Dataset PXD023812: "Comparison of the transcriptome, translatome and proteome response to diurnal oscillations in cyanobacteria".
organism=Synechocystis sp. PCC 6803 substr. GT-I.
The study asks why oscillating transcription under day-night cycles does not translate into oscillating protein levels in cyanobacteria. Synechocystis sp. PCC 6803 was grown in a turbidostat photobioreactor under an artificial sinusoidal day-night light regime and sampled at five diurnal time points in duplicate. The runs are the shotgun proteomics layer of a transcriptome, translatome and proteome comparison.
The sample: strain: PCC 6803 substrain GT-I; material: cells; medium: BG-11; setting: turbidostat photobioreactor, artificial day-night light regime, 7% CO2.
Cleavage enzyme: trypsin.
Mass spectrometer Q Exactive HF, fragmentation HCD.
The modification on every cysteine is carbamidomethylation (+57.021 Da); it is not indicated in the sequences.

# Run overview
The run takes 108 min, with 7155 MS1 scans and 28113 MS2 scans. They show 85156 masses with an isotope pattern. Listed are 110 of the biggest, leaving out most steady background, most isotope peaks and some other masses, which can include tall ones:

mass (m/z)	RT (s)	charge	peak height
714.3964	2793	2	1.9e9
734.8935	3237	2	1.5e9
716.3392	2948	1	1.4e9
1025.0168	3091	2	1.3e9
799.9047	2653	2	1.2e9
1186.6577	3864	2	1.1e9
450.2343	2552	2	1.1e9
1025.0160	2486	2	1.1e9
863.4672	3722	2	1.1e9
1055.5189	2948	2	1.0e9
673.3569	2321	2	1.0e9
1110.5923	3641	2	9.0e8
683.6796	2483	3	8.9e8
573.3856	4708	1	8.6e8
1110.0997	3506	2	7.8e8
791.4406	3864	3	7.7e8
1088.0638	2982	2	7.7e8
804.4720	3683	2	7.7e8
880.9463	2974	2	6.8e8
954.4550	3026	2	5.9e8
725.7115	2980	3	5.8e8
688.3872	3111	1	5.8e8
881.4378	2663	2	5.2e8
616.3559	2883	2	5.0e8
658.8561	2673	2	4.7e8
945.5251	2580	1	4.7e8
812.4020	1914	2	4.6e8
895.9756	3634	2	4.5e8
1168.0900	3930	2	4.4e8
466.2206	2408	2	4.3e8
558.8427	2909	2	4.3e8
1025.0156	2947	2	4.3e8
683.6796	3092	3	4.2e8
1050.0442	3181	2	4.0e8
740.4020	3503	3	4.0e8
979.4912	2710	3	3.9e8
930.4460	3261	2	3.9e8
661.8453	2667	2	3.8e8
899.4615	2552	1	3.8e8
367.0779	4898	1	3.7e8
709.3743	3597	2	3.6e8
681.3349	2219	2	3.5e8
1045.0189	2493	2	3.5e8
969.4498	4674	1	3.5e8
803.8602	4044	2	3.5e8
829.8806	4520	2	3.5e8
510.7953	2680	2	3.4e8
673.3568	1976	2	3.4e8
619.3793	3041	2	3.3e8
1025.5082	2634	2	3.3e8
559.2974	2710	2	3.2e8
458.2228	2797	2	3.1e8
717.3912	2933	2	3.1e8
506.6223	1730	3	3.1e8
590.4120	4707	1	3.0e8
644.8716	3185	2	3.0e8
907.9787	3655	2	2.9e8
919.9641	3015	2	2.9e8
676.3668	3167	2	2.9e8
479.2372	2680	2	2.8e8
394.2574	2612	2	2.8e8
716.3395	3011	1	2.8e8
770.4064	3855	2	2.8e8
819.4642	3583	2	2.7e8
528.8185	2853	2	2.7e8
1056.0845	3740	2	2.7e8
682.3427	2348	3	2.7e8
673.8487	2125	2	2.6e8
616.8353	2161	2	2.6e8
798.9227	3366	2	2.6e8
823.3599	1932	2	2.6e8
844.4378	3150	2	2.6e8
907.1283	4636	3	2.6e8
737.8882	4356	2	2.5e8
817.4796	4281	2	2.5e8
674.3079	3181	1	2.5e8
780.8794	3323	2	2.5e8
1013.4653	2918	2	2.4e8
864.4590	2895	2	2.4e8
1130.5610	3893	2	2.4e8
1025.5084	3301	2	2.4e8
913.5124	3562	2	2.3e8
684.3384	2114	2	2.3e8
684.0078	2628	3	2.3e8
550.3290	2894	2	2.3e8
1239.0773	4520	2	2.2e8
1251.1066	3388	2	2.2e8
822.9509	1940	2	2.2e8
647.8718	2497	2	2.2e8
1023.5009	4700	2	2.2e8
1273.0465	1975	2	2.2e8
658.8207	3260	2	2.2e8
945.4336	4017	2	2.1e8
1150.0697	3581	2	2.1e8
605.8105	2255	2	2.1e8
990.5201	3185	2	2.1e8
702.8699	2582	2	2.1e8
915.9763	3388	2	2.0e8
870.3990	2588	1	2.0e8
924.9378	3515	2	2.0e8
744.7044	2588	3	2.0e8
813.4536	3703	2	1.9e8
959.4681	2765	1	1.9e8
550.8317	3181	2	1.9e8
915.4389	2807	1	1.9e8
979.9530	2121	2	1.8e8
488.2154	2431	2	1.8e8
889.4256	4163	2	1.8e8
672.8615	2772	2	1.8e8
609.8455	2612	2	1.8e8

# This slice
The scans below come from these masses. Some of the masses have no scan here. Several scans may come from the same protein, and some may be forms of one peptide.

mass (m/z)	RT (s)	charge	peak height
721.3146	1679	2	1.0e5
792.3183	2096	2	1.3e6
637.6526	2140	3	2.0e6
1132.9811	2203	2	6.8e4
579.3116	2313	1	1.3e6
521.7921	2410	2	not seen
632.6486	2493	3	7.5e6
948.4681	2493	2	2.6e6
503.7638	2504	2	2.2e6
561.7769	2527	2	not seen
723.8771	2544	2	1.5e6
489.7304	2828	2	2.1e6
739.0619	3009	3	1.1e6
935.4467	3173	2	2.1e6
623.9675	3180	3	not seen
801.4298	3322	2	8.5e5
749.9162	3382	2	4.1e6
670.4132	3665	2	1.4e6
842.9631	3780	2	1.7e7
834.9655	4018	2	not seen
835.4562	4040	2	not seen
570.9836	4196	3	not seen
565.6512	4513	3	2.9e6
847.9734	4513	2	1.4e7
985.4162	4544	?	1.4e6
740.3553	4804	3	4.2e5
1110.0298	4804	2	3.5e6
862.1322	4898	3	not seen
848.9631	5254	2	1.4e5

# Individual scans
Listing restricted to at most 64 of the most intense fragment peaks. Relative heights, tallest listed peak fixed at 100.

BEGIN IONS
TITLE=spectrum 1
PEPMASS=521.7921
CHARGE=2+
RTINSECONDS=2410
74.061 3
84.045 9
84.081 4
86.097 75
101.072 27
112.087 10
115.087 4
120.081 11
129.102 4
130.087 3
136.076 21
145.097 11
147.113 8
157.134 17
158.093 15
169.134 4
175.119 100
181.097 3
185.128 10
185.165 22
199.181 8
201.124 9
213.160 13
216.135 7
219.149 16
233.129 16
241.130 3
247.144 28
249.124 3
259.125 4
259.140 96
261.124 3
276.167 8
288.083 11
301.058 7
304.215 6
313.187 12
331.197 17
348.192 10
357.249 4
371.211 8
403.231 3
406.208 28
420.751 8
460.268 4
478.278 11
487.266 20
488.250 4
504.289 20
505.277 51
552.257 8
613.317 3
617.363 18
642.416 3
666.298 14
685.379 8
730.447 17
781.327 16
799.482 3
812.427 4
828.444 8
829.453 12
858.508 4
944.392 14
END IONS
First choice: DGDIVVIPSK [0.90]
Labelled peaks: 84.081 [K-NH3 immonium], 86.097 [L/I immonium], 129.102 [y(1)-H2O], 130.087 [y(1)-NH3], 147.113 [y(1)], 216.135 [y(2)-H2O], 288.083 [b(3)], 313.187 [y(3)-H2O], 331.197 [y(3)], 642.416 [y(6)]
Probably mixed in: LAQLLTVER/2 at m/z 521.82, with 175.119 [y(1)], 185.128 [b(2)], 403.231 [y(3)], 617.363 [y(5)], 730.447 [y(6)], 858.508 [y(7)]

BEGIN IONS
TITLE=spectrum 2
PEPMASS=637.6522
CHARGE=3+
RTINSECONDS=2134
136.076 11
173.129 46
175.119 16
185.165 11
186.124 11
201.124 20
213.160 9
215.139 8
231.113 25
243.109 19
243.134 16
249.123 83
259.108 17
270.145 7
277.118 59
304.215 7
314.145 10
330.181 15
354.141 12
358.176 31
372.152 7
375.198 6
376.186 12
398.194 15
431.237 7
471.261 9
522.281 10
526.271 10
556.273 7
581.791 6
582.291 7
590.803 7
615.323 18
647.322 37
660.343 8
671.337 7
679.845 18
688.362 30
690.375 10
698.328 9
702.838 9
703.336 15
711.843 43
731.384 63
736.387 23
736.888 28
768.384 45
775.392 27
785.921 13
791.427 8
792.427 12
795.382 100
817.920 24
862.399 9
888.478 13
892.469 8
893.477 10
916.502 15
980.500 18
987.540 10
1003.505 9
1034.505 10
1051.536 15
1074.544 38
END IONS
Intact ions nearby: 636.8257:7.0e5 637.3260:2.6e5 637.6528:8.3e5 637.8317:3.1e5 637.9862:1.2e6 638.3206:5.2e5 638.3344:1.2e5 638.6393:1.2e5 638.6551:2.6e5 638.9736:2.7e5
First choice: EFVLENQAGKPGFTAM[Oxidation]R [0.99]
Labelled peaks: 175.119 [y(1)], 185.165 [VL-CO internal], 186.124 [GK internal], 213.160 [VL internal], 215.139 [LE-CO internal], 243.109 [NQ internal], 243.134 [LE internal], 249.123 [a(2)], 259.108 [b(2)-H2O], 277.118 [b(2)], 314.145 [NQA internal], 354.141 [ENQ-H2O internal], 358.176 [b(3)-H2O], 372.152 [ENQ internal], 376.186 [b(3)], 398.194 [y(7)++], 471.261 [b(4)-H2O], 526.271 [y(10)++], 581.791 [y(11)-NH3++], 582.291 [y(11)-NH3++ 13C], 615.323 [y(12)-CH4SO++], 647.322 [y(12)++], 679.845 [y(13)-CH4SO++], 698.328 [y(6)], 702.838 [y(13)-H2O++], 703.336 [y(13)-NH3++], 711.843 [y(13)++], 731.384 [y(7)-CH4SO], 736.387 [y(14)-CH4SO++], 736.888 [y(14)-CH4SO++ 13C], 768.384 [y(14)++], 785.921 [y(15)-CH4SO++], 795.382 [y(7)], 817.920 [y(15)++], 916.502 [y(9)-CH4SO], 980.500 [y(9)], 987.540 [y(10)-CH4SO], 1034.505 [y(10)-NH3], 1051.536 [y(10)]

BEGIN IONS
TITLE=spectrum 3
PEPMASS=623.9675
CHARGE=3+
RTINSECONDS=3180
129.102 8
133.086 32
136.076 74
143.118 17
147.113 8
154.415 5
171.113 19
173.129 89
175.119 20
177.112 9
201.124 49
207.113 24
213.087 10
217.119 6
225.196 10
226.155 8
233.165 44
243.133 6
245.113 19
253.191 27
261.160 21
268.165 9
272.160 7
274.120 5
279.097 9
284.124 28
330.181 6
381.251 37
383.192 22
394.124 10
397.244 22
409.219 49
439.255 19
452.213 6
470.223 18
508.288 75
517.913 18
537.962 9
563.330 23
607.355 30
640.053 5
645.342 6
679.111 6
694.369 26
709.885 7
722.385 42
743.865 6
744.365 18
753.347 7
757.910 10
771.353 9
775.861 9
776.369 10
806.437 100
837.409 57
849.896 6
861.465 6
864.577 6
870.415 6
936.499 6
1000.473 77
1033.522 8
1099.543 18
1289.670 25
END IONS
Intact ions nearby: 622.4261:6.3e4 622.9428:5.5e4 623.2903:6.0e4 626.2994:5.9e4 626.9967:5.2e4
First choice: SIASEPDAVYDDVVSFR [0.99]
Labelled peaks: 136.076 [Y immonium], 143.118 [AV-CO internal], 171.113 [AV internal], 173.129 [a(2)], 175.119 [y(1)], 201.124 [b(2)], 213.087 [PD internal], 272.160 [b(3)], 279.097 [YD internal], 284.124 [PDA internal], 383.192 [PDAV internal], 394.124 [YDD internal], 409.219 [y(3)], 470.223 [b(5)-H2O], 508.288 [y(4)], 607.355 [y(5)], 722.385 [y(6)], 753.347 [b(8)-H2O], 771.353 [b(8)], 837.409 [y(7)], 870.415 [b(9)], 1000.473 [y(8)], 1099.543 [y(9)]

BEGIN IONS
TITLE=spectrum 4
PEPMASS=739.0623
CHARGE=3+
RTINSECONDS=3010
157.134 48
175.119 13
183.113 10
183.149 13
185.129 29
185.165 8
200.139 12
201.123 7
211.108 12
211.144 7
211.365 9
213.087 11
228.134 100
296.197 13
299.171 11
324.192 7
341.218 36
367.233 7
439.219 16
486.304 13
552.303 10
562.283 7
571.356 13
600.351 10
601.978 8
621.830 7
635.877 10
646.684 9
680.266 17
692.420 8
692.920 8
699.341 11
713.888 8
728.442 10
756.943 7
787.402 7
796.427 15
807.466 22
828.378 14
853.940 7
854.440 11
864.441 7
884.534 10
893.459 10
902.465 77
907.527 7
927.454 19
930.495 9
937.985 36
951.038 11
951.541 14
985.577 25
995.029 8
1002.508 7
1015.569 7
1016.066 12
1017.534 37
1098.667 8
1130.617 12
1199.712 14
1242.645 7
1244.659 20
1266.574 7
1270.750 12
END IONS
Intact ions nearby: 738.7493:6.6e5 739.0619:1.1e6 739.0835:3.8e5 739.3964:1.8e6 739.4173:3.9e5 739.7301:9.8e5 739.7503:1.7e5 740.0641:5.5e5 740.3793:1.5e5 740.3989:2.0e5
First choice: LNIAPDFSLNISSDKNPTLR [0.99]
Labelled peaks: 175.119 [y(1)], 183.113 [SL-H2O internal], 200.139 [a(2)], 201.123 [SL internal], 211.108 [b(2)-NH3], 213.087 [PD internal], 228.134 [b(2)], 299.171 [NIA internal], 324.192 [b(3)-NH3], 341.218 [b(3)], 486.304 [y(4)], 600.351 [y(5)], 713.888 [y(13)-H2O++], 728.442 [y(6)], 796.427 [y(14)++], 853.940 [y(15)++], 854.440 [y(15)++ 13C], 893.459 [y(16)-H2O++], 902.465 [y(16)++], 930.495 [y(8)], 937.985 [y(17)++], 1017.534 [y(9)], 1130.617 [y(10)], 1244.659 [y(11)]
Probably mixed in: ALESSLTELATITGQKPVVTR/3 at m/z 738.75, with 185.129 [b(2)], 571.356 [y(5)], 884.534 [y(8)], 985.577 [y(9)], 1098.667 [y(10)], 1199.712 [y(11)], 1270.750 [y(12)]

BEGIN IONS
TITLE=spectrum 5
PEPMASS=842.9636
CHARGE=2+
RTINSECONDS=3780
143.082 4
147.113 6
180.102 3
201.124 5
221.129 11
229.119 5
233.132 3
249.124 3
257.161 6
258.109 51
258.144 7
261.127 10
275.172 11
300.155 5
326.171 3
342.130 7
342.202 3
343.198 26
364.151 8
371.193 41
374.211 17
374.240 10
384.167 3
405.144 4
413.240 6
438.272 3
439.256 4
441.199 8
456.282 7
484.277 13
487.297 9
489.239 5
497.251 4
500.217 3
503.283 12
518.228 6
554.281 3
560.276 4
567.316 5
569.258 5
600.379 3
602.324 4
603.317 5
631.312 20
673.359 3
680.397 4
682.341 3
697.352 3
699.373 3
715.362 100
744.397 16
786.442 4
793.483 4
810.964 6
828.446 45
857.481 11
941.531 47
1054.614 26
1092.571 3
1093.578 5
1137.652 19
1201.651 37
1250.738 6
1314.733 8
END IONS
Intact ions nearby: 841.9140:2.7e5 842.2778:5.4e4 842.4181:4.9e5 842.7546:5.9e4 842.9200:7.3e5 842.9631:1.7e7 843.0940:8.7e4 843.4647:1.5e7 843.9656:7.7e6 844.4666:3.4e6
First choice: AADLIM[Oxidation]ILLPDEVQK [0.99]
Labelled peaks: 143.082 [b(2)], 147.113 [y(1)], 201.124 [DL-CO internal], 229.119 [DL internal], 233.132 [IM[Oxidation]-CO internal], 257.161 [y(2)-H2O], 258.109 [b(3)], 258.144 [y(2)-NH3], 261.127 [IM[Oxidation] internal], 275.172 [y(2)], 300.155 [ADL internal], 326.171 [LPD internal], 342.130 [PDE internal], 342.202 [DLI internal], 343.198 [a(4)], 371.193 [b(4)], 374.211 [LIM[Oxidation] internal], 374.240 [y(3)], 413.240 [ADLI internal], 439.256 [LLPD internal], 441.199 [PDEV internal], 456.282 [a(5)], 484.277 [b(5)], 487.297 [LIM[Oxidation]I internal], 489.239 [DLIM[Oxidation] internal], 503.283 [y(4)], 567.316 [b(6)-CH4SO], 569.258 [PDEVQ internal], 603.317 [a(6)], 631.312 [b(6)], 680.397 [b(7)-CH4SO], 697.352 [y(6)-H2O], 715.362 [y(6)], 744.397 [b(7)], 793.483 [b(8)-CH4SO], 810.964 [precursor-CH4SO++], 828.446 [y(7)], 857.481 [b(8)], 941.531 [y(8)], 1054.614 [y(9)], 1137.652 [y(10)-CH4SO], 1201.651 [y(10)], 1250.738 [y(11)-CH4SO], 1314.733 [y(11)]

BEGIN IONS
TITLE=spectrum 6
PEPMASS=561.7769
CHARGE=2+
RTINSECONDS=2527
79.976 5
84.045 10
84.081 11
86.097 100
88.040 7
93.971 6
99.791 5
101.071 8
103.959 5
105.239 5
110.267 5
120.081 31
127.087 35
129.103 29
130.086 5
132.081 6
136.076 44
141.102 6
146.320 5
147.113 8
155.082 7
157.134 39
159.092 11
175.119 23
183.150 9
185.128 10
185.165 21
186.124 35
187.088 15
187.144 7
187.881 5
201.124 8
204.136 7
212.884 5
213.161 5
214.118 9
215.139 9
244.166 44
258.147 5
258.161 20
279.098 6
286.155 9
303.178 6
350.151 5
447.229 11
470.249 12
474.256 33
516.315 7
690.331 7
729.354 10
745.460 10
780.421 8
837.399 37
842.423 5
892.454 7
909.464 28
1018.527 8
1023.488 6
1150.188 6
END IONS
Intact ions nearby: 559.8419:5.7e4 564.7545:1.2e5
First choice: VWFTDPTEK [0.99]
Labelled peaks: 84.045 [E-H2O immonium], 84.081 [K-NH3 immonium], 88.040 [D immonium], 120.081 [F immonium], 129.103 [y(1)-H2O], 130.086 [y(1)-NH3], 147.113 [y(1)], 159.092 [W immonium], 258.147 [y(2)-H2O], 258.161 [a(2)], 286.155 [b(2)], 474.256 [y(4)], 690.331 [y(6)], 837.399 [y(7)], 1023.488 [y(8)]

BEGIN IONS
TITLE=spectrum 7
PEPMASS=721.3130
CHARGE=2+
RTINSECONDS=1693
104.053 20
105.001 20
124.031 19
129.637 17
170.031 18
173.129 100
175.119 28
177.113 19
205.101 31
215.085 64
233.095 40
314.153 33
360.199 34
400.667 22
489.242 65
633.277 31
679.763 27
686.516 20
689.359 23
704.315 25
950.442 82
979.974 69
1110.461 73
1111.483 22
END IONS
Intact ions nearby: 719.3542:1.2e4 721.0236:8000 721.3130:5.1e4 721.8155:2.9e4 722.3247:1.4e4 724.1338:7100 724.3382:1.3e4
First choice: MTVCNM[Oxidation]SIEGGAR [0.99]
Labelled peaks: 104.053 [M immonium], 175.119 [y(1)], 205.101 [a(2)], 215.085 [b(2)-H2O], 233.095 [b(2)], 314.153 [b(3)-H2O], 360.199 [y(4)], 489.242 [y(5)], 689.359 [y(7)], 950.442 [y(9)], 1110.461 [y(10)]

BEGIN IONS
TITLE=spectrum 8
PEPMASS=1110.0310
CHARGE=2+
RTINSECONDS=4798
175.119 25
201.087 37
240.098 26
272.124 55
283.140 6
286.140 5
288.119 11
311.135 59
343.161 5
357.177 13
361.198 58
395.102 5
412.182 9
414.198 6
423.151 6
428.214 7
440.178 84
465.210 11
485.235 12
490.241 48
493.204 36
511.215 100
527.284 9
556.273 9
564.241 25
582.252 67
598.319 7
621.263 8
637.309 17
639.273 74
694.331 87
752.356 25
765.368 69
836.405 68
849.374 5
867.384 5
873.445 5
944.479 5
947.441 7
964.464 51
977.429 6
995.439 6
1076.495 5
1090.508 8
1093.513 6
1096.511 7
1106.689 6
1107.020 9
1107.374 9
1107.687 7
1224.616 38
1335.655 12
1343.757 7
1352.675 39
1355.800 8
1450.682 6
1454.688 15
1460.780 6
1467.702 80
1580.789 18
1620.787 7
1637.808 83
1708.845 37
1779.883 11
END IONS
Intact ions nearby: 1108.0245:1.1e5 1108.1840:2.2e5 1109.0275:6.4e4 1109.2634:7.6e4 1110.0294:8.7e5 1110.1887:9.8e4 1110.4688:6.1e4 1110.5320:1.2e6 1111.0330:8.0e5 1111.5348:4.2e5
First choice: [Gln->pyro-Glu]-QQAEAAGLDQIFQAAGFEWR [0.99]
Labelled peaks: 175.119 [y(1)], 201.087 [AE internal], 240.098 [b(2)], 272.124 [AEA internal], 283.140 [a(3)], 286.140 [GLD internal], 311.135 [b(3)], 343.161 [AEAA internal], 357.177 [LDQ internal], 361.198 [y(2)], 412.182 [a(4)], 414.198 [GLDQ internal], 423.151 [b(4)-NH3], 440.178 [b(4)], 490.241 [y(3)], 493.204 [b(5)-H2O], 511.215 [b(5)], 564.241 [b(6)-H2O], 582.252 [b(6)], 621.263 [b(7)-H2O], 637.309 [y(4)], 639.273 [b(7)], 694.331 [y(5)], 752.356 [b(8)], 765.368 [y(6)], 836.405 [y(7)], 849.374 [b(9)-H2O], 867.384 [b(9)], 947.441 [y(8)-NH3], 964.464 [y(8)], 977.429 [b(10)-H2O], 995.439 [b(10)], 1090.508 [b(11)-H2O], 1093.513 [y(9)-H2O], 1224.616 [y(10)], 1335.655 [y(11)-NH3], 1352.675 [y(11)], 1450.682 [y(12)-NH3], 1454.688 [b(14)], 1467.702 [y(12)], 1580.789 [y(13)], 1620.787 [y(14)-NH3], 1637.808 [y(14)], 1708.845 [y(15)], 1779.883 [y(16)]

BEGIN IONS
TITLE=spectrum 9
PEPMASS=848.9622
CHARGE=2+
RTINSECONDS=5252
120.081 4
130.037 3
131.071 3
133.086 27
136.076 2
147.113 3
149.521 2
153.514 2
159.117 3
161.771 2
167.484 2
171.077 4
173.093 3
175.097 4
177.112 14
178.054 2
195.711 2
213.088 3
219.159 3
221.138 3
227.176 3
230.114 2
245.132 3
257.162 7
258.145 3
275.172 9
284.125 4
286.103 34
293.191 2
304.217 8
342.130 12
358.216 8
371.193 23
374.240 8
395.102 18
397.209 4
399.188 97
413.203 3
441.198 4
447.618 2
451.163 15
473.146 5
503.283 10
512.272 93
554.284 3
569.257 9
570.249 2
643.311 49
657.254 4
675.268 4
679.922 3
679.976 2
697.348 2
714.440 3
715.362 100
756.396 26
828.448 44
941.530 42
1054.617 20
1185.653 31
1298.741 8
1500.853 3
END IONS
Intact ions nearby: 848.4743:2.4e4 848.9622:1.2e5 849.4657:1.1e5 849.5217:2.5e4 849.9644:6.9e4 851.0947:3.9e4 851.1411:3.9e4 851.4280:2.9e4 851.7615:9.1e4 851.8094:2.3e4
Compared with scan 5, this peptide measures about 12.00 Da heavier. The peaks in common include that scan's y(1), y(2), y(3), y(4), y(6), y(7), y(8) and y(9). Shifted by that mass: that scan's b(6) to 643.311, b(7) to 756.396.
First choice: [Formyl]-AADLIMILLPDEVQK [0.90]
Labelled peaks: 147.113 [y(1)], 171.077 [b(2)], 213.088 [PD internal], 227.176 [LI internal], 245.132 [IM internal], 257.162 [y(2)-H2O], 258.145 [y(2)-NH3], 275.172 [y(2)], 286.103 [b(3)], 342.130 [PDE internal], 358.216 [LIM internal], 371.193 [a(4)], 374.240 [y(3)], 399.188 [b(4)], 441.198 [PDEV internal], 503.283 [y(4)], 512.272 [b(5)], 569.257 [PDEVQ internal], 643.311 [b(6)], 697.348 [y(6)-H2O], 715.362 [y(6)], 756.396 [b(7)], 828.448 [y(7)], 941.530 [y(8)], 1054.617 [y(9)], 1185.653 [y(10)], 1298.741 [y(11)]

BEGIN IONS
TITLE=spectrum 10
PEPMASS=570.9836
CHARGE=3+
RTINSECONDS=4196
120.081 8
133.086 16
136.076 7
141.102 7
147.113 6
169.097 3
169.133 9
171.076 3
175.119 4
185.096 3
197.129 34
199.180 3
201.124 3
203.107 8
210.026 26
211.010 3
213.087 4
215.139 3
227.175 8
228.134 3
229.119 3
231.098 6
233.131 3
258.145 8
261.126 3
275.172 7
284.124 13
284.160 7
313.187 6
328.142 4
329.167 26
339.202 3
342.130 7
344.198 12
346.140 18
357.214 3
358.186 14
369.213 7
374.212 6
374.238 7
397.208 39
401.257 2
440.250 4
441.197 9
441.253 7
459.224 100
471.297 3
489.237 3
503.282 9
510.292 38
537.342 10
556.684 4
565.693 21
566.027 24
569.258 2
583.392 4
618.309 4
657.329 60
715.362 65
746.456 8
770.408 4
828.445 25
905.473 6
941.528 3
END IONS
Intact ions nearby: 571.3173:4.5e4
Against scan 5, this peptide measures about 26.02 Da heavier. Shared peaks include scan 5's y(1), y(2), y(3), y(4), y(6), y(7) and y(8). Shifted by that mass: that scan's b(2) to 169.097, b(3) to 284.124, b(4) to 397.208, b(5) to 510.292, b(6) to 657.329.
First choice: [Delta:H(2)C(2)]-AADLIM[Oxidation]ILLPDEVQK [0.90]
Labelled peaks: 141.102 [a(2)], 147.113 [y(1)], 169.097 [b(2)], 199.180 [LI-CO internal], 201.124 [DL-CO internal], 213.087 [PD internal], 227.175 [LI internal], 228.134 [VQ internal], 229.119 [DL internal], 233.131 [IM[Oxidation]-CO internal], 258.145 [y(2)-NH3], 261.126 [IM[Oxidation] internal], 275.172 [y(2)], 284.124 [b(3)], 342.130 [PDE internal], 357.214 [y(3)-NH3], 358.186 [y(6)++], 369.213 [a(4)], 374.212 [LIM[Oxidation] internal], 374.238 [y(3)], 397.208 [b(4)], 441.197 [PDEV internal], 489.237 [DLIM[Oxidation] internal], 503.282 [y(4)], 510.292 [b(5)], 569.258 [PDEVQ internal], 618.309 [y(5)], 657.329 [b(6)], 715.362 [y(6)], 770.408 [b(7)], 828.445 [y(7)], 941.528 [y(8)]

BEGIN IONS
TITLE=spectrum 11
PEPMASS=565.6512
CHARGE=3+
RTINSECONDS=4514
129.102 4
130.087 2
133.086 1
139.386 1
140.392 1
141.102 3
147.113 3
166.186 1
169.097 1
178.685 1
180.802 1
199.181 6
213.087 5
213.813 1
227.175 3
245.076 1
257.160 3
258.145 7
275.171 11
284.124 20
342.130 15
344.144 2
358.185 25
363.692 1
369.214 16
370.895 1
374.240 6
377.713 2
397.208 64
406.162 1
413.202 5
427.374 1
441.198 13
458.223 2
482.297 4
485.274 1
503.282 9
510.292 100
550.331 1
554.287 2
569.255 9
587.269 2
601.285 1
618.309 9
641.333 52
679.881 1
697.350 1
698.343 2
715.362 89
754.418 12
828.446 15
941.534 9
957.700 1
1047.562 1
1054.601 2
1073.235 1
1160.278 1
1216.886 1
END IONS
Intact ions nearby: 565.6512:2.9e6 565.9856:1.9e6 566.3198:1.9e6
Against scan 10, this peptide measures about 16.00 Da lighter. Shared peaks include that scan's y(2), y(3), y(4), y(5), y(6), y(6)++, y(7) and y(8). Moved by the same mass: scan 10's b(6) to 641.333, b(7) to 754.418.
First choice: [Delta:H(2)C(2)]-AADLIMILLPDEVQK [0.90]
Labelled peaks: 129.102 [y(1)-H2O], 130.087 [y(1)-NH3], 141.102 [a(2)], 147.113 [y(1)], 169.097 [b(2)], 199.181 [LI-CO internal], 213.087 [PD internal], 227.175 [LI internal], 245.076 [DE internal], 257.160 [y(2)-H2O], 258.145 [y(2)-NH3], 275.171 [y(2)], 284.124 [b(3)], 342.130 [PDE internal], 344.144 [DEV internal], 358.185 [y(6)++], 369.214 [a(4)], 374.240 [y(3)], 397.208 [b(4)], 441.198 [PDEV internal], 482.297 [a(5)], 485.274 [y(4)-H2O], 503.282 [y(4)], 510.292 [b(5)], 569.255 [PDEVQ internal], 601.285 [y(5)-NH3], 618.309 [y(5)], 641.333 [b(6)], 697.350 [y(6)-H2O], 715.362 [y(6)], 754.418 [b(7)], 828.446 [y(7)], 941.534 [y(8)]

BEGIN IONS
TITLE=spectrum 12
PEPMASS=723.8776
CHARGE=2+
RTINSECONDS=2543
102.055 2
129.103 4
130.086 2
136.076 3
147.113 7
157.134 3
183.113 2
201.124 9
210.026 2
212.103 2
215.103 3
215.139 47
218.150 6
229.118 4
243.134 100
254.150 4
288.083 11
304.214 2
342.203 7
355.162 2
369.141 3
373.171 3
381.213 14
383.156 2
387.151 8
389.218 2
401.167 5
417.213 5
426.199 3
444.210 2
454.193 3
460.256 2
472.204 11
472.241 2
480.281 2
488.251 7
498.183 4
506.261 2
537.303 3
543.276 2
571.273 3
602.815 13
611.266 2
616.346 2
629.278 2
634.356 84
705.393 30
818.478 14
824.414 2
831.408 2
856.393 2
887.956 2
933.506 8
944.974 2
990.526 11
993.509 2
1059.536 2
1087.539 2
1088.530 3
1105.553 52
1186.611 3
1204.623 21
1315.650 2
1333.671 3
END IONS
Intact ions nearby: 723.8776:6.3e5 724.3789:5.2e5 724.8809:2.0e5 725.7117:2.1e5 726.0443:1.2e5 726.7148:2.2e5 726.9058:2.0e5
First choice: IEVN[Deamidated]GDLAPGVYAK [0.99]
Labelled peaks: 102.055 [E immonium], 129.103 [y(1)-H2O], 130.086 [y(1)-NH3], 136.076 [Y immonium], 147.113 [y(1)], 201.124 [y(2)-NH3], 215.103 [VN[Deamidated] internal], 215.139 [a(2)], 218.150 [y(2)], 229.118 [EV internal], 243.134 [b(2)], 254.150 [PGV internal], 288.083 [N[Deamidated]GD internal], 342.203 [b(3)], 381.213 [y(3)], 387.151 [VN[Deamidated]GD internal], 401.167 [EVN[Deamidated]G internal], 417.213 [PGVY internal], 480.281 [y(4)], 488.251 [PGVYA internal], 537.303 [y(5)], 602.815 [y(12)++], 611.266 [b(6)-H2O], 629.278 [b(6)], 634.356 [y(6)], 705.393 [y(7)], 818.478 [y(8)], 933.506 [y(9)], 990.526 [y(10)], 1087.539 [y(11)-H2O], 1088.530 [y(11)-NH3], 1105.553 [y(11)], 1186.611 [y(12)-H2O], 1204.623 [y(12)], 1315.650 [y(13)-H2O], 1333.671 [y(13)]

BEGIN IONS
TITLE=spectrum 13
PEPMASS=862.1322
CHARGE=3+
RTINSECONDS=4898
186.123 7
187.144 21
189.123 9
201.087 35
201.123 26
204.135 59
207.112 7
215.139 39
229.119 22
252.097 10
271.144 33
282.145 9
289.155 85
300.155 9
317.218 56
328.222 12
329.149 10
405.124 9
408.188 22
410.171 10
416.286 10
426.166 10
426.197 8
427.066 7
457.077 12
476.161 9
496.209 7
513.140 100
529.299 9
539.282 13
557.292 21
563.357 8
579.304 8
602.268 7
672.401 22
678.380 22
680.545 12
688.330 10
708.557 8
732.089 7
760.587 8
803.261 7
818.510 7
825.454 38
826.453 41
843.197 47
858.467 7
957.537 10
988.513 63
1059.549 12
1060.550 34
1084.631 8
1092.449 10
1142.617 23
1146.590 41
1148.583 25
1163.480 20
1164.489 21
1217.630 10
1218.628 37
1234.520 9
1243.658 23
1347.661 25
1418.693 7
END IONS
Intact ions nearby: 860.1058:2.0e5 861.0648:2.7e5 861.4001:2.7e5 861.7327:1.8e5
First choice: TLLMSPAMVAAAAITGQVADVREVLG [0.90]
Labelled peaks: 187.144 [a(2)], 189.123 [y(2)], 215.139 [b(2)], 328.222 [b(3)], 672.401 [y(6)], 858.467 [y(8)], 957.537 [y(9)], 1142.617 [y(11)], 1243.658 [y(12)]
Probably mixed in: EVASGLMSSDDAAEASAYFDFVIGK/3 at m/z 860.73, with 204.135 [y(2)], 229.119 [b(2)], 300.155 [b(3)], 317.218 [y(3)], 416.286 [y(4)], 557.292 [b(6)], 563.357 [y(5)], 678.380 [y(6)], 688.330 [b(7)], 825.454 [y(7)], 988.513 [y(8)], 1059.549 [y(9)], 1092.449 [b(11)], 1146.590 [y(10)], 1163.480 [b(12)], 1234.520 [b(13)]

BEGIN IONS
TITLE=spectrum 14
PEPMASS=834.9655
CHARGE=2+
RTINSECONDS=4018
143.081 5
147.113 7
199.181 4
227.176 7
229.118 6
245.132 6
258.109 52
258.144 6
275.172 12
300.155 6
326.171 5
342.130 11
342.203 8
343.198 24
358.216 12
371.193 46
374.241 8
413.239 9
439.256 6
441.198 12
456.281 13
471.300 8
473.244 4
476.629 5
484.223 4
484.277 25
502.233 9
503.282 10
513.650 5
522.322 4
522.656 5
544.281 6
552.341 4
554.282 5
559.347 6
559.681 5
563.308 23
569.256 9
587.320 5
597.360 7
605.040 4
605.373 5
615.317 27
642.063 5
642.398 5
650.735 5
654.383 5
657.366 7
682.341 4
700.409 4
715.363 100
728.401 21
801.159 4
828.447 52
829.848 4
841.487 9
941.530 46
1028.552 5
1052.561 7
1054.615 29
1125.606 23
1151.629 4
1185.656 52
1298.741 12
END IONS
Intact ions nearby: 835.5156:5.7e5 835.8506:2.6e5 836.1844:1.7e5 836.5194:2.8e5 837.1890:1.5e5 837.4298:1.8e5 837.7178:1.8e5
Compared with scan 5, this peptide measures about 16.00 Da lighter. The peaks in common include that scan's y(1), y(2), y(3), y(4), y(6), y(7), y(8) and y(9). Moved by the same mass: that scan's b(6) to 615.317, b(7) to 728.401, b(8) to 841.487, y(10) to 1185.656, y(11) to 1298.741.
First choice: AADLIMILLPDEVQK [0.99]
Labelled peaks: 143.081 [b(2)], 147.113 [y(1)], 199.181 [LI-CO internal], 227.176 [LI internal], 229.118 [DL internal], 245.132 [IM internal], 258.109 [b(3)], 258.144 [y(2)-NH3], 275.172 [y(2)], 300.155 [ADL internal], 326.171 [LPD internal], 342.130 [PDE internal], 342.203 [DLI internal], 343.198 [a(4)], 358.216 [LIM internal], 371.193 [b(4)], 374.241 [y(3)], 413.239 [ADLI internal], 439.256 [LLPD internal], 441.198 [PDEV internal], 456.281 [a(5)], 471.300 [LIMI internal], 473.244 [DLIM internal], 484.277 [b(5)], 503.282 [y(4)], 569.256 [PDEVQ internal], 587.320 [a(6)], 615.317 [b(6)], 700.409 [a(7)], 715.363 [y(6)], 728.401 [b(7)], 828.447 [y(7)], 841.487 [b(8)], 941.530 [y(8)], 1054.615 [y(9)], 1185.656 [y(10)], 1298.741 [y(11)]

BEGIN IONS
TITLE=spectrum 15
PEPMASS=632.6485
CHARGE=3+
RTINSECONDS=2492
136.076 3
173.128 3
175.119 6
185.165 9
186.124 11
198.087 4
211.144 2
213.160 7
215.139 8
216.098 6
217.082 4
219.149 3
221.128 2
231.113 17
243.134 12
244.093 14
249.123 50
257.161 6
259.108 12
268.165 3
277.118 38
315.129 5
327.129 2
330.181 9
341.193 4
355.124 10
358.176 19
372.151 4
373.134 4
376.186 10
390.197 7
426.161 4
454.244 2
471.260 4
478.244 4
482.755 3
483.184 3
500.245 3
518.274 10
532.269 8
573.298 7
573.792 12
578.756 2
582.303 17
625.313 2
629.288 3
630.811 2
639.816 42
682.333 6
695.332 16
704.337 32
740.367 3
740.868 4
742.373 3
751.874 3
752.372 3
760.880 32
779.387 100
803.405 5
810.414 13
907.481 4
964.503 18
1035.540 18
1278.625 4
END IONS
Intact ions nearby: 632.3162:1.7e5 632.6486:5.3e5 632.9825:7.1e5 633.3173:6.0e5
Against scan 2, the neutral mass is about 15.01 Da lighter. The peaks in common include scan 2's b(2), b(3) and y(1). Moved by the same mass, divided by the ion's charge: scan 2's y(12)++ to 639.816, y(13)++ to 704.337, y(14)++ to 760.880, y(15)++ to 810.414.
First choice: EFVLEN[Deamidated]QAGKPGFTAMR [0.98]
Labelled peaks: 175.119 [y(1)], 185.165 [VL-CO internal], 186.124 [GK internal], 213.160 [VL internal], 215.139 [LE-CO internal], 216.098 [N[Deamidated]Q-CO internal], 231.113 [y(4)-NH3++], 243.134 [LE internal], 244.093 [N[Deamidated]Q internal], 249.123 [a(2)], 257.161 [AGK internal], 259.108 [b(2)-H2O], 277.118 [b(2)], 315.129 [N[Deamidated]QA internal], 355.124 [EN[Deamidated]Q-H2O internal], 358.176 [b(3)-H2O], 372.151 [N[Deamidated]QAG internal], 373.134 [EN[Deamidated]Q internal], 376.186 [b(3)], 390.197 [y(7)++], 454.244 [y(8)++], 471.260 [b(4)-H2O], 478.244 [y(4)], 482.755 [y(9)++], 518.274 [y(10)++], 573.298 [y(11)-H2O++], 573.792 [y(11)-NH3++], 582.303 [y(11)++], 625.313 [y(5)], 630.811 [y(12)-H2O++], 639.816 [y(12)++], 682.333 [y(6)], 695.332 [y(13)-H2O++], 704.337 [y(13)++], 752.372 [y(14)-NH3++], 760.880 [y(14)++], 779.387 [y(7)], 810.414 [y(15)++], 907.481 [y(8)], 964.503 [y(9)], 1035.540 [y(10)], 1278.625 [y(12)]

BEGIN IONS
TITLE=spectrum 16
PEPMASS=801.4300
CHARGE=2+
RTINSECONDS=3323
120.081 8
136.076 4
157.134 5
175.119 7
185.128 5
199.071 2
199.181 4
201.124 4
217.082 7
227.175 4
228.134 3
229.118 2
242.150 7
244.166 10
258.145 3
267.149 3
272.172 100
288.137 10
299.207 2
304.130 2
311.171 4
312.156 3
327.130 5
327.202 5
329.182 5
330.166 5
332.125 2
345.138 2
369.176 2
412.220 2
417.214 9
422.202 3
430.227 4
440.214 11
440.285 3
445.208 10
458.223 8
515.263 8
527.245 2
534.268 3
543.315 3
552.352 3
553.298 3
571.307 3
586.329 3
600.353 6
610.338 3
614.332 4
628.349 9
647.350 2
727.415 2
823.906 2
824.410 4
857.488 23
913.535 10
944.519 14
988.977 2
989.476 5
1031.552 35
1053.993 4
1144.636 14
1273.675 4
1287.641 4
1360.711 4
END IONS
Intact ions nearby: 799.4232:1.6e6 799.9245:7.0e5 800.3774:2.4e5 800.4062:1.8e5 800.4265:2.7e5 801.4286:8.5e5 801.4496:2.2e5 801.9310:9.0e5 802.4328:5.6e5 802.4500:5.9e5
First choice: AGLSEISSPIIFDPR [0.99]
Labelled peaks: 120.081 [F immonium], 175.119 [y(1)], 199.071 [SE-H2O internal], 199.181 [II-CO internal], 201.124 [LS internal], 217.082 [SE internal], 227.175 [II internal], 242.150 [b(3)], 258.145 [GLS internal], 272.172 [y(2)], 311.171 [b(4)-H2O], 312.156 [LSE-H2O internal], 329.182 [b(4)], 330.166 [LSE internal], 430.227 [a(5)], 440.214 [b(5)-H2O], 458.223 [b(5)], 534.268 [y(4)], 543.315 [a(6)], 553.298 [b(6)-H2O], 571.307 [b(6)], 647.350 [y(5)], 824.410 [b(9)-H2O], 857.488 [y(7)], 944.519 [y(8)], 1031.552 [y(9)], 1144.636 [y(10)], 1273.675 [y(11)], 1360.711 [y(12)]

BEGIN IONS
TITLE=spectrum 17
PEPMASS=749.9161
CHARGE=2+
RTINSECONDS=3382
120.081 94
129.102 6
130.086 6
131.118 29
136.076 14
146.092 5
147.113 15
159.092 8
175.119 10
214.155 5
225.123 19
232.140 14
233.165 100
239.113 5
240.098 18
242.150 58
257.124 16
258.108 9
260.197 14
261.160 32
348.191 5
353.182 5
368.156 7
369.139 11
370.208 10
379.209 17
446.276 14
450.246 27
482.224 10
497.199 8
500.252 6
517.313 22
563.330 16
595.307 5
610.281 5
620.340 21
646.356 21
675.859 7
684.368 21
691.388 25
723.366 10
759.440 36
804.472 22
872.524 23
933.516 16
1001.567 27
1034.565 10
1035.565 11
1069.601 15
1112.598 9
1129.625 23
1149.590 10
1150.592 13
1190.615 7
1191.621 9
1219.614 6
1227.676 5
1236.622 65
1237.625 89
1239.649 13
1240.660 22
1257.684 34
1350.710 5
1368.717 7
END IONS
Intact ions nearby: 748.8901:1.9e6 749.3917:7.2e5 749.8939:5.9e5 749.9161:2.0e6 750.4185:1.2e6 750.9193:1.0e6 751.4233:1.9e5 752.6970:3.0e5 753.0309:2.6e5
First choice: IQQQEILEAWLK [0.99]
Labelled peaks: 129.102 [y(1)-H2O], 130.086 [y(1)-NH3], 147.113 [y(1)], 159.092 [W immonium], 214.155 [a(2)], 225.123 [b(2)-NH3], 242.150 [b(2)], 260.197 [y(2)], 353.182 [b(3)-NH3], 370.208 [b(3)], 446.276 [y(3)], 500.252 [LEAW internal], 517.313 [y(4)], 610.281 [b(5)-NH3], 620.340 [y(10)-H2O++], 646.356 [y(5)], 684.368 [y(11)-H2O++], 723.366 [b(6)-NH3], 759.440 [y(6)], 872.524 [y(7)], 1001.567 [y(8)], 1112.598 [y(9)-NH3], 1129.625 [y(9)], 1240.660 [y(10)-NH3], 1257.684 [y(10)], 1368.717 [y(11)-NH3]

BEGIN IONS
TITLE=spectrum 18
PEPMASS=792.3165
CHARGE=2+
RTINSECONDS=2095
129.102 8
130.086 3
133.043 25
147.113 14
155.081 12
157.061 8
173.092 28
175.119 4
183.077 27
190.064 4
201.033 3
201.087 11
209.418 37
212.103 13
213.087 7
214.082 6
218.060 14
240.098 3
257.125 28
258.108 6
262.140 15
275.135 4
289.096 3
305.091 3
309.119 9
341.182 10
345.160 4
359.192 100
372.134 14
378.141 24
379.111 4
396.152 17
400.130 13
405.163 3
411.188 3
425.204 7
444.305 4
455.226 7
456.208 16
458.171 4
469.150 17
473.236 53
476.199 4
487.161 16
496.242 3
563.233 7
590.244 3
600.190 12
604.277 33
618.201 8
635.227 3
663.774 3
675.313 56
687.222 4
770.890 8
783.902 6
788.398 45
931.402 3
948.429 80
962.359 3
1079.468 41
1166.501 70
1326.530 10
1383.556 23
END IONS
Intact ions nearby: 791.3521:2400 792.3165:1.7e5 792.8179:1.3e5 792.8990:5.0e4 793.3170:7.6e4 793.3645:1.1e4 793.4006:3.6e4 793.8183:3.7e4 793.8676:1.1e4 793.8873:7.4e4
First choice: EAGCSMCLAMNPDK [0.99]
Labelled peaks: 129.102 [y(1)-H2O], 130.086 [y(1)-NH3], 133.043 [C(cam) immonium], 147.113 [y(1)], 173.092 [a(2)], 183.077 [b(2)-H2O], 190.064 [GC-CO internal], 201.087 [b(2)], 212.103 [NP internal], 213.087 [PD internal], 218.060 [GC internal], 240.098 [b(3)-H2O], 258.108 [b(3)], 262.140 [y(2)], 289.096 [AGC internal], 305.091 [GCS internal], 341.182 [y(3)-H2O], 345.160 [CLA internal], 359.192 [y(3)], 379.111 [CSM internal], 400.130 [b(4)-H2O], 405.163 [MCL internal], 455.226 [y(4)-H2O], 456.208 [y(4)-NH3], 458.171 [MNPD internal], 473.236 [y(4)], 476.199 [MCLA internal], 487.161 [b(5)-H2O], 604.277 [y(5)], 618.201 [b(6)-H2O], 663.774 [y(11)++], 675.313 [y(6)], 788.398 [y(7)], 931.402 [y(8)-NH3], 948.429 [y(8)], 962.359 [b(9)-H2O], 1079.468 [y(9)], 1166.501 [y(10)], 1326.530 [y(11)], 1383.556 [y(12)]

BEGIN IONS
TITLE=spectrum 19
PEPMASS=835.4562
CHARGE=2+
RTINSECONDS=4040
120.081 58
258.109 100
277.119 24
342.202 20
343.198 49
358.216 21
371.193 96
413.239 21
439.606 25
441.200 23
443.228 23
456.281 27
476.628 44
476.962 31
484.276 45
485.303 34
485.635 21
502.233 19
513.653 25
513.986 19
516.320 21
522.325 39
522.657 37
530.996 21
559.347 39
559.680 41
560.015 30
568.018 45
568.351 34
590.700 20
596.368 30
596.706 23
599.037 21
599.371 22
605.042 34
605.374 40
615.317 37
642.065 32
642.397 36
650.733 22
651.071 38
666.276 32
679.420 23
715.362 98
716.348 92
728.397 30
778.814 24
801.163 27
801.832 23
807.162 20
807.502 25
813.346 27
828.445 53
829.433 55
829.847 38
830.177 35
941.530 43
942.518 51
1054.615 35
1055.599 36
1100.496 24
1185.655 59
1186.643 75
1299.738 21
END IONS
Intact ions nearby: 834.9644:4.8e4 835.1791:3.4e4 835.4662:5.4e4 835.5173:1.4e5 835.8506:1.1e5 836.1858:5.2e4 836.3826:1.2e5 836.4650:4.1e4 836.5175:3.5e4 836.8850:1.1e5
Against scan 14, the neutral mass is about 0.98 Da heavier. Recurring here: scan 14's b(3), b(4), b(5), b(6) and b(7). Moved by the same mass: that scan's y(6) to 716.348, y(7) to 829.433, y(8) to 942.518, y(9) to 1055.599, y(10) to 1186.643.
First choice: AADLIMILLPDEVQ[Deamidated]K [0.90]
Labelled peaks: 258.109 [b(3)], 342.202 [DLI internal], 343.198 [a(4)], 358.216 [LIM internal], 371.193 [b(4)], 413.239 [ADLI internal], 441.200 [PDEV internal], 456.281 [a(5)], 484.276 [b(5)], 615.317 [b(6)], 716.348 [y(6)], 728.397 [b(7)], 829.433 [y(7)], 942.518 [y(8)], 1055.599 [y(9)], 1186.643 [y(10)], 1299.738 [y(11)]

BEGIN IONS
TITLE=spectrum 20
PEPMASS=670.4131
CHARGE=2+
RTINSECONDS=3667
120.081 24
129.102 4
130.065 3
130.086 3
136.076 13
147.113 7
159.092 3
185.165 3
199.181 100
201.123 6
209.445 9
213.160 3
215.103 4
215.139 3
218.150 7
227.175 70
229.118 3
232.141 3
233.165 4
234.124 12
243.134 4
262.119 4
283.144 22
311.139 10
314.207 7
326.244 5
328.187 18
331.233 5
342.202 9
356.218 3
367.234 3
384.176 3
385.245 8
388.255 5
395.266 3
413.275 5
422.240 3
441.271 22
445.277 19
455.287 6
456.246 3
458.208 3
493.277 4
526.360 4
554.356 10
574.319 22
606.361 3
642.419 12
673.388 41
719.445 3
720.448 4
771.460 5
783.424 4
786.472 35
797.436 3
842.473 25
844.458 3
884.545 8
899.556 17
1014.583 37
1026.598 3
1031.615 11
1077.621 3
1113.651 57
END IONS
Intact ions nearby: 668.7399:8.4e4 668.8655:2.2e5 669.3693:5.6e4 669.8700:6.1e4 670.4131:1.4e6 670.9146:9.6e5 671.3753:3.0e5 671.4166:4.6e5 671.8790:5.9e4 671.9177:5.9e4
First choice: LIVDLIVEGGLAK [0.99]
Labelled peaks: 129.102 [y(1)-H2O], 130.086 [y(1)-NH3], 147.113 [y(1)], 185.165 [IV-CO internal], 199.181 [a(2)], 201.123 [y(2)-NH3], 213.160 [IV internal], 215.103 [VD internal], 218.150 [y(2)], 227.175 [b(2)], 229.118 [DL internal], 314.207 [y(3)-NH3], 326.244 [b(3)], 328.187 [IVD internal], 331.233 [y(3)], 342.202 [DLI internal], 388.255 [y(4)], 413.275 [a(4)], 441.271 [b(4)], 445.277 [y(5)], 455.287 [LIVE internal], 526.360 [a(5)], 554.356 [b(5)], 574.319 [y(6)], 673.388 [y(7)], 786.472 [y(8)], 899.556 [y(9)], 1014.583 [y(10)], 1113.651 [y(11)]
Probably mixed in: NFDQLLLAFQK/2 at m/z 668.87, with 262.119 [b(2)], 422.240 [y(3)], 493.277 [y(4)], 606.361 [y(5)], 719.445 [y(6)], 844.458 [b(7)]

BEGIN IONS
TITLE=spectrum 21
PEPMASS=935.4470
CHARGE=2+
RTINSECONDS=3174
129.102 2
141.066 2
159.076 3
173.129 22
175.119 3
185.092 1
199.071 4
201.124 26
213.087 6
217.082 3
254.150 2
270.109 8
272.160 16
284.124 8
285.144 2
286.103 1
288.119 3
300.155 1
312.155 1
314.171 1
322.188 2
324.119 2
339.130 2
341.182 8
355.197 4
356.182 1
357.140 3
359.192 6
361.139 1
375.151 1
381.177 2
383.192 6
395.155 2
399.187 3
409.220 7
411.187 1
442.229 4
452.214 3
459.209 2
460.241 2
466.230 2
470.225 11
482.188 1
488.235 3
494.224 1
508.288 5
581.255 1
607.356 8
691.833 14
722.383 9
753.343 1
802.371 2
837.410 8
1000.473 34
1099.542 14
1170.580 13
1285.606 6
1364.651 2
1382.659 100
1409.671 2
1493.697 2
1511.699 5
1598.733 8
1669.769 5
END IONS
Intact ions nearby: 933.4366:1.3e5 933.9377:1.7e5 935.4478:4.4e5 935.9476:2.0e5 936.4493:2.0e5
Same neutral mass as scan 3, in a different charge state and at about the same time. Shared peaks include that scan's y(1), y(3), y(4), y(5), y(6), y(7), y(8) and y(9).
First choice: SIASEPDAVYDDVVSFR [0.99]
Labelled peaks: 141.066 [AS-H2O internal], 159.076 [AS internal], 173.129 [a(2)], 175.119 [y(1)], 185.092 [PD-CO internal], 199.071 [SE-H2O internal], 201.124 [b(2)], 213.087 [PD internal], 217.082 [SE internal], 254.150 [b(3)-H2O], 270.109 [ASE-H2O internal], 272.160 [b(3)], 284.124 [PDA internal], 288.119 [ASE internal], 314.171 [DVV internal], 322.188 [y(2)], 341.182 [b(4)-H2O], 359.192 [b(4)], 383.192 [PDAV internal], 409.220 [y(3)], 460.241 [a(5)], 470.225 [b(5)-H2O], 488.235 [b(5)], 508.288 [y(4)], 607.356 [y(5)], 691.833 [y(12)++], 722.383 [y(6)], 753.343 [b(8)-H2O], 837.410 [y(7)], 1000.473 [y(8)], 1099.542 [y(9)], 1170.580 [y(10)], 1285.606 [y(11)], 1364.651 [y(12)-H2O], 1382.659 [y(12)], 1493.697 [y(13)-H2O], 1511.699 [y(13)], 1598.733 [y(14)], 1669.769 [y(15)]

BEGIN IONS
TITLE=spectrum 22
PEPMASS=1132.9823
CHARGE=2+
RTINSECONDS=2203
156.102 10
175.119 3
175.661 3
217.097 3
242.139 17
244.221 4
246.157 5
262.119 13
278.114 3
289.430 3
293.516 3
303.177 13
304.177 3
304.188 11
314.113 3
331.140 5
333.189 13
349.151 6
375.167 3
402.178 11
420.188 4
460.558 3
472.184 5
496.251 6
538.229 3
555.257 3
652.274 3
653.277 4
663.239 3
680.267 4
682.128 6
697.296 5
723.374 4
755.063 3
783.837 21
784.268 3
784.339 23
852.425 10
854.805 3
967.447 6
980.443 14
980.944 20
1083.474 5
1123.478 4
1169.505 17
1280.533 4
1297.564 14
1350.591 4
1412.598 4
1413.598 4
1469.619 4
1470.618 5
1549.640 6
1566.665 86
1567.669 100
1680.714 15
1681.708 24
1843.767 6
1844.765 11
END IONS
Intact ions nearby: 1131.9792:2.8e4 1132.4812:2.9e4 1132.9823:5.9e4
First choice: FNSAYNPGDQSDDENLYSAR isolated at M+2 [0.99]
Labelled peaks: 175.119 [y(1)], 246.157 [y(2)], 262.119 [b(2)], 278.114 [YN internal], 331.140 [b(3)-H2O], 333.189 [y(3)], 349.151 [b(3)], 375.167 [YNP internal], 402.178 [b(4)-H2O], 420.188 [b(4)], 496.251 [y(4)], 680.267 [b(6)-NH3], 697.296 [b(6)], 723.374 [y(6)], 783.837 [y(14)++], 784.339 [y(14)++ 13C], 852.425 [y(7)], 967.447 [y(8)], 1123.478 [precursor-NH3++], 1169.505 [y(10)], 1280.533 [y(11)-NH3], 1297.564 [y(11)], 1412.598 [y(12)], 1413.598 [y(12) 13C], 1469.619 [y(13)], 1470.618 [y(13) 13C], 1549.640 [y(14)-NH3], 1566.665 [y(14)], 1567.669 [y(14) 13C], 1680.714 [y(15)], 1681.708 [y(15) 13C], 1843.767 [y(16)], 1844.765 [y(16) 13C]

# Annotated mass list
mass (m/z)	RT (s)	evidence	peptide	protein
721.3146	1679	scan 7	MTVCNM[Oxidation]SIEGGAR	leuC
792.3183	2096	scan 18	EAGCSMCLAMNPDK	leuC
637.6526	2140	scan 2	EFVLENQAGKPGFTAM[Oxidation]R	ilvC
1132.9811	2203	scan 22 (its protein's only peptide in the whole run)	FNSAYNPGDQSDDENLYSAR isolated at M+2	Sll1563 protein (P74273) (rests on one peptide)
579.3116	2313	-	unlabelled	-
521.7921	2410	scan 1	DGDIVVIPSK	gumB
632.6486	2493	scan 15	EFVLEN[Deamidated]QAGKPGFTAMR	ilvC
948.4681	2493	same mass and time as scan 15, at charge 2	EFVLEN[Deamidated]QAGKPGFTAMR	ilvC
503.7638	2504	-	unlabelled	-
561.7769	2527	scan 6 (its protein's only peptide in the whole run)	VWFTDPTEK	Sll1233 protein (P74011) (rests on one peptide)
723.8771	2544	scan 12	IEVN[Deamidated]GDLAPGVYAK	leuC
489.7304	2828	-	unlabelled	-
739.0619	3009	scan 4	LNIAPDFSLNISSDKNPTLR	gumB
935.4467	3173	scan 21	SIASEPDAVYDDVVSFR	leuC
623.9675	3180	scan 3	SIASEPDAVYDDVVSFR	leuC
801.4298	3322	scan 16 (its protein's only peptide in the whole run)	AGLSEISSPIIFDPR	Sll1563 protein (P74273) (rests on one peptide)
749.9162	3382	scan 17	IQQQEILEAWLK	phaE
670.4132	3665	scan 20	LIVDLIVEGGLAK	ilvC
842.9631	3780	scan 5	AADLIM[Oxidation]ILLPDEVQK	ilvC
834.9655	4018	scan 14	AADLIMILLPDEVQK	ilvC
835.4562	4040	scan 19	AADLIMILLPDEVQ[Deamidated]K	ilvC
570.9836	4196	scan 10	[Delta:H(2)C(2)]-AADLIM[Oxidation]ILLPDEVQK	ilvC
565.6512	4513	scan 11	[Delta:H(2)C(2)]-AADLIMILLPDEVQK	ilvC
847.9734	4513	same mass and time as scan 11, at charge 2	[Delta:H(2)C(2)]-AADLIMILLPDEVQK	ilvC
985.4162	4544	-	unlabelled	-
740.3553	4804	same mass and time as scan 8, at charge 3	[Gln->pyro-Glu]-QQAEAAGLDQIFQAAGFEWR	leuC
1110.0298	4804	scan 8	[Gln->pyro-Glu]-QQAEAAGLDQIFQAAGFEWR	leuC
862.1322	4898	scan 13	TLLMSPAMVAAAAITGQVADVREVLG	leuC
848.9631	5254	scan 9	[Formyl]-AADLIMILLPDEVQK	ilvC

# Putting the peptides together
- Scans 1 and 4: 2 peptides of GumB protein (gumB, P73198). These scans cover residues 218-227 and 443-462 of its 504 residues.
- Scans 2, 5, 9, 10, 11, 14, 15, 19 and 20: 3 peptides of Ketol-acid reductoisomerase (NADP(+)) (ilvC, P29107). These scans cover residues 73-87, 234-246 and 290-306 of its 331 residues.
- Scans 3, 7, 8, 12, 13, 18 and 21: 6 peptides of 3-isopropylmalate dehydratase large subunit (leuC, P54384). These scans cover residues 169-182, 218-230, 265-281, 384-417 and 443-468 of its 468 residues.
- Scans 16 and 22: 2 peptides of Sll1563 protein (sll1563, P74273). These scans cover residues 305-319 and 385-404 of its 939 residues.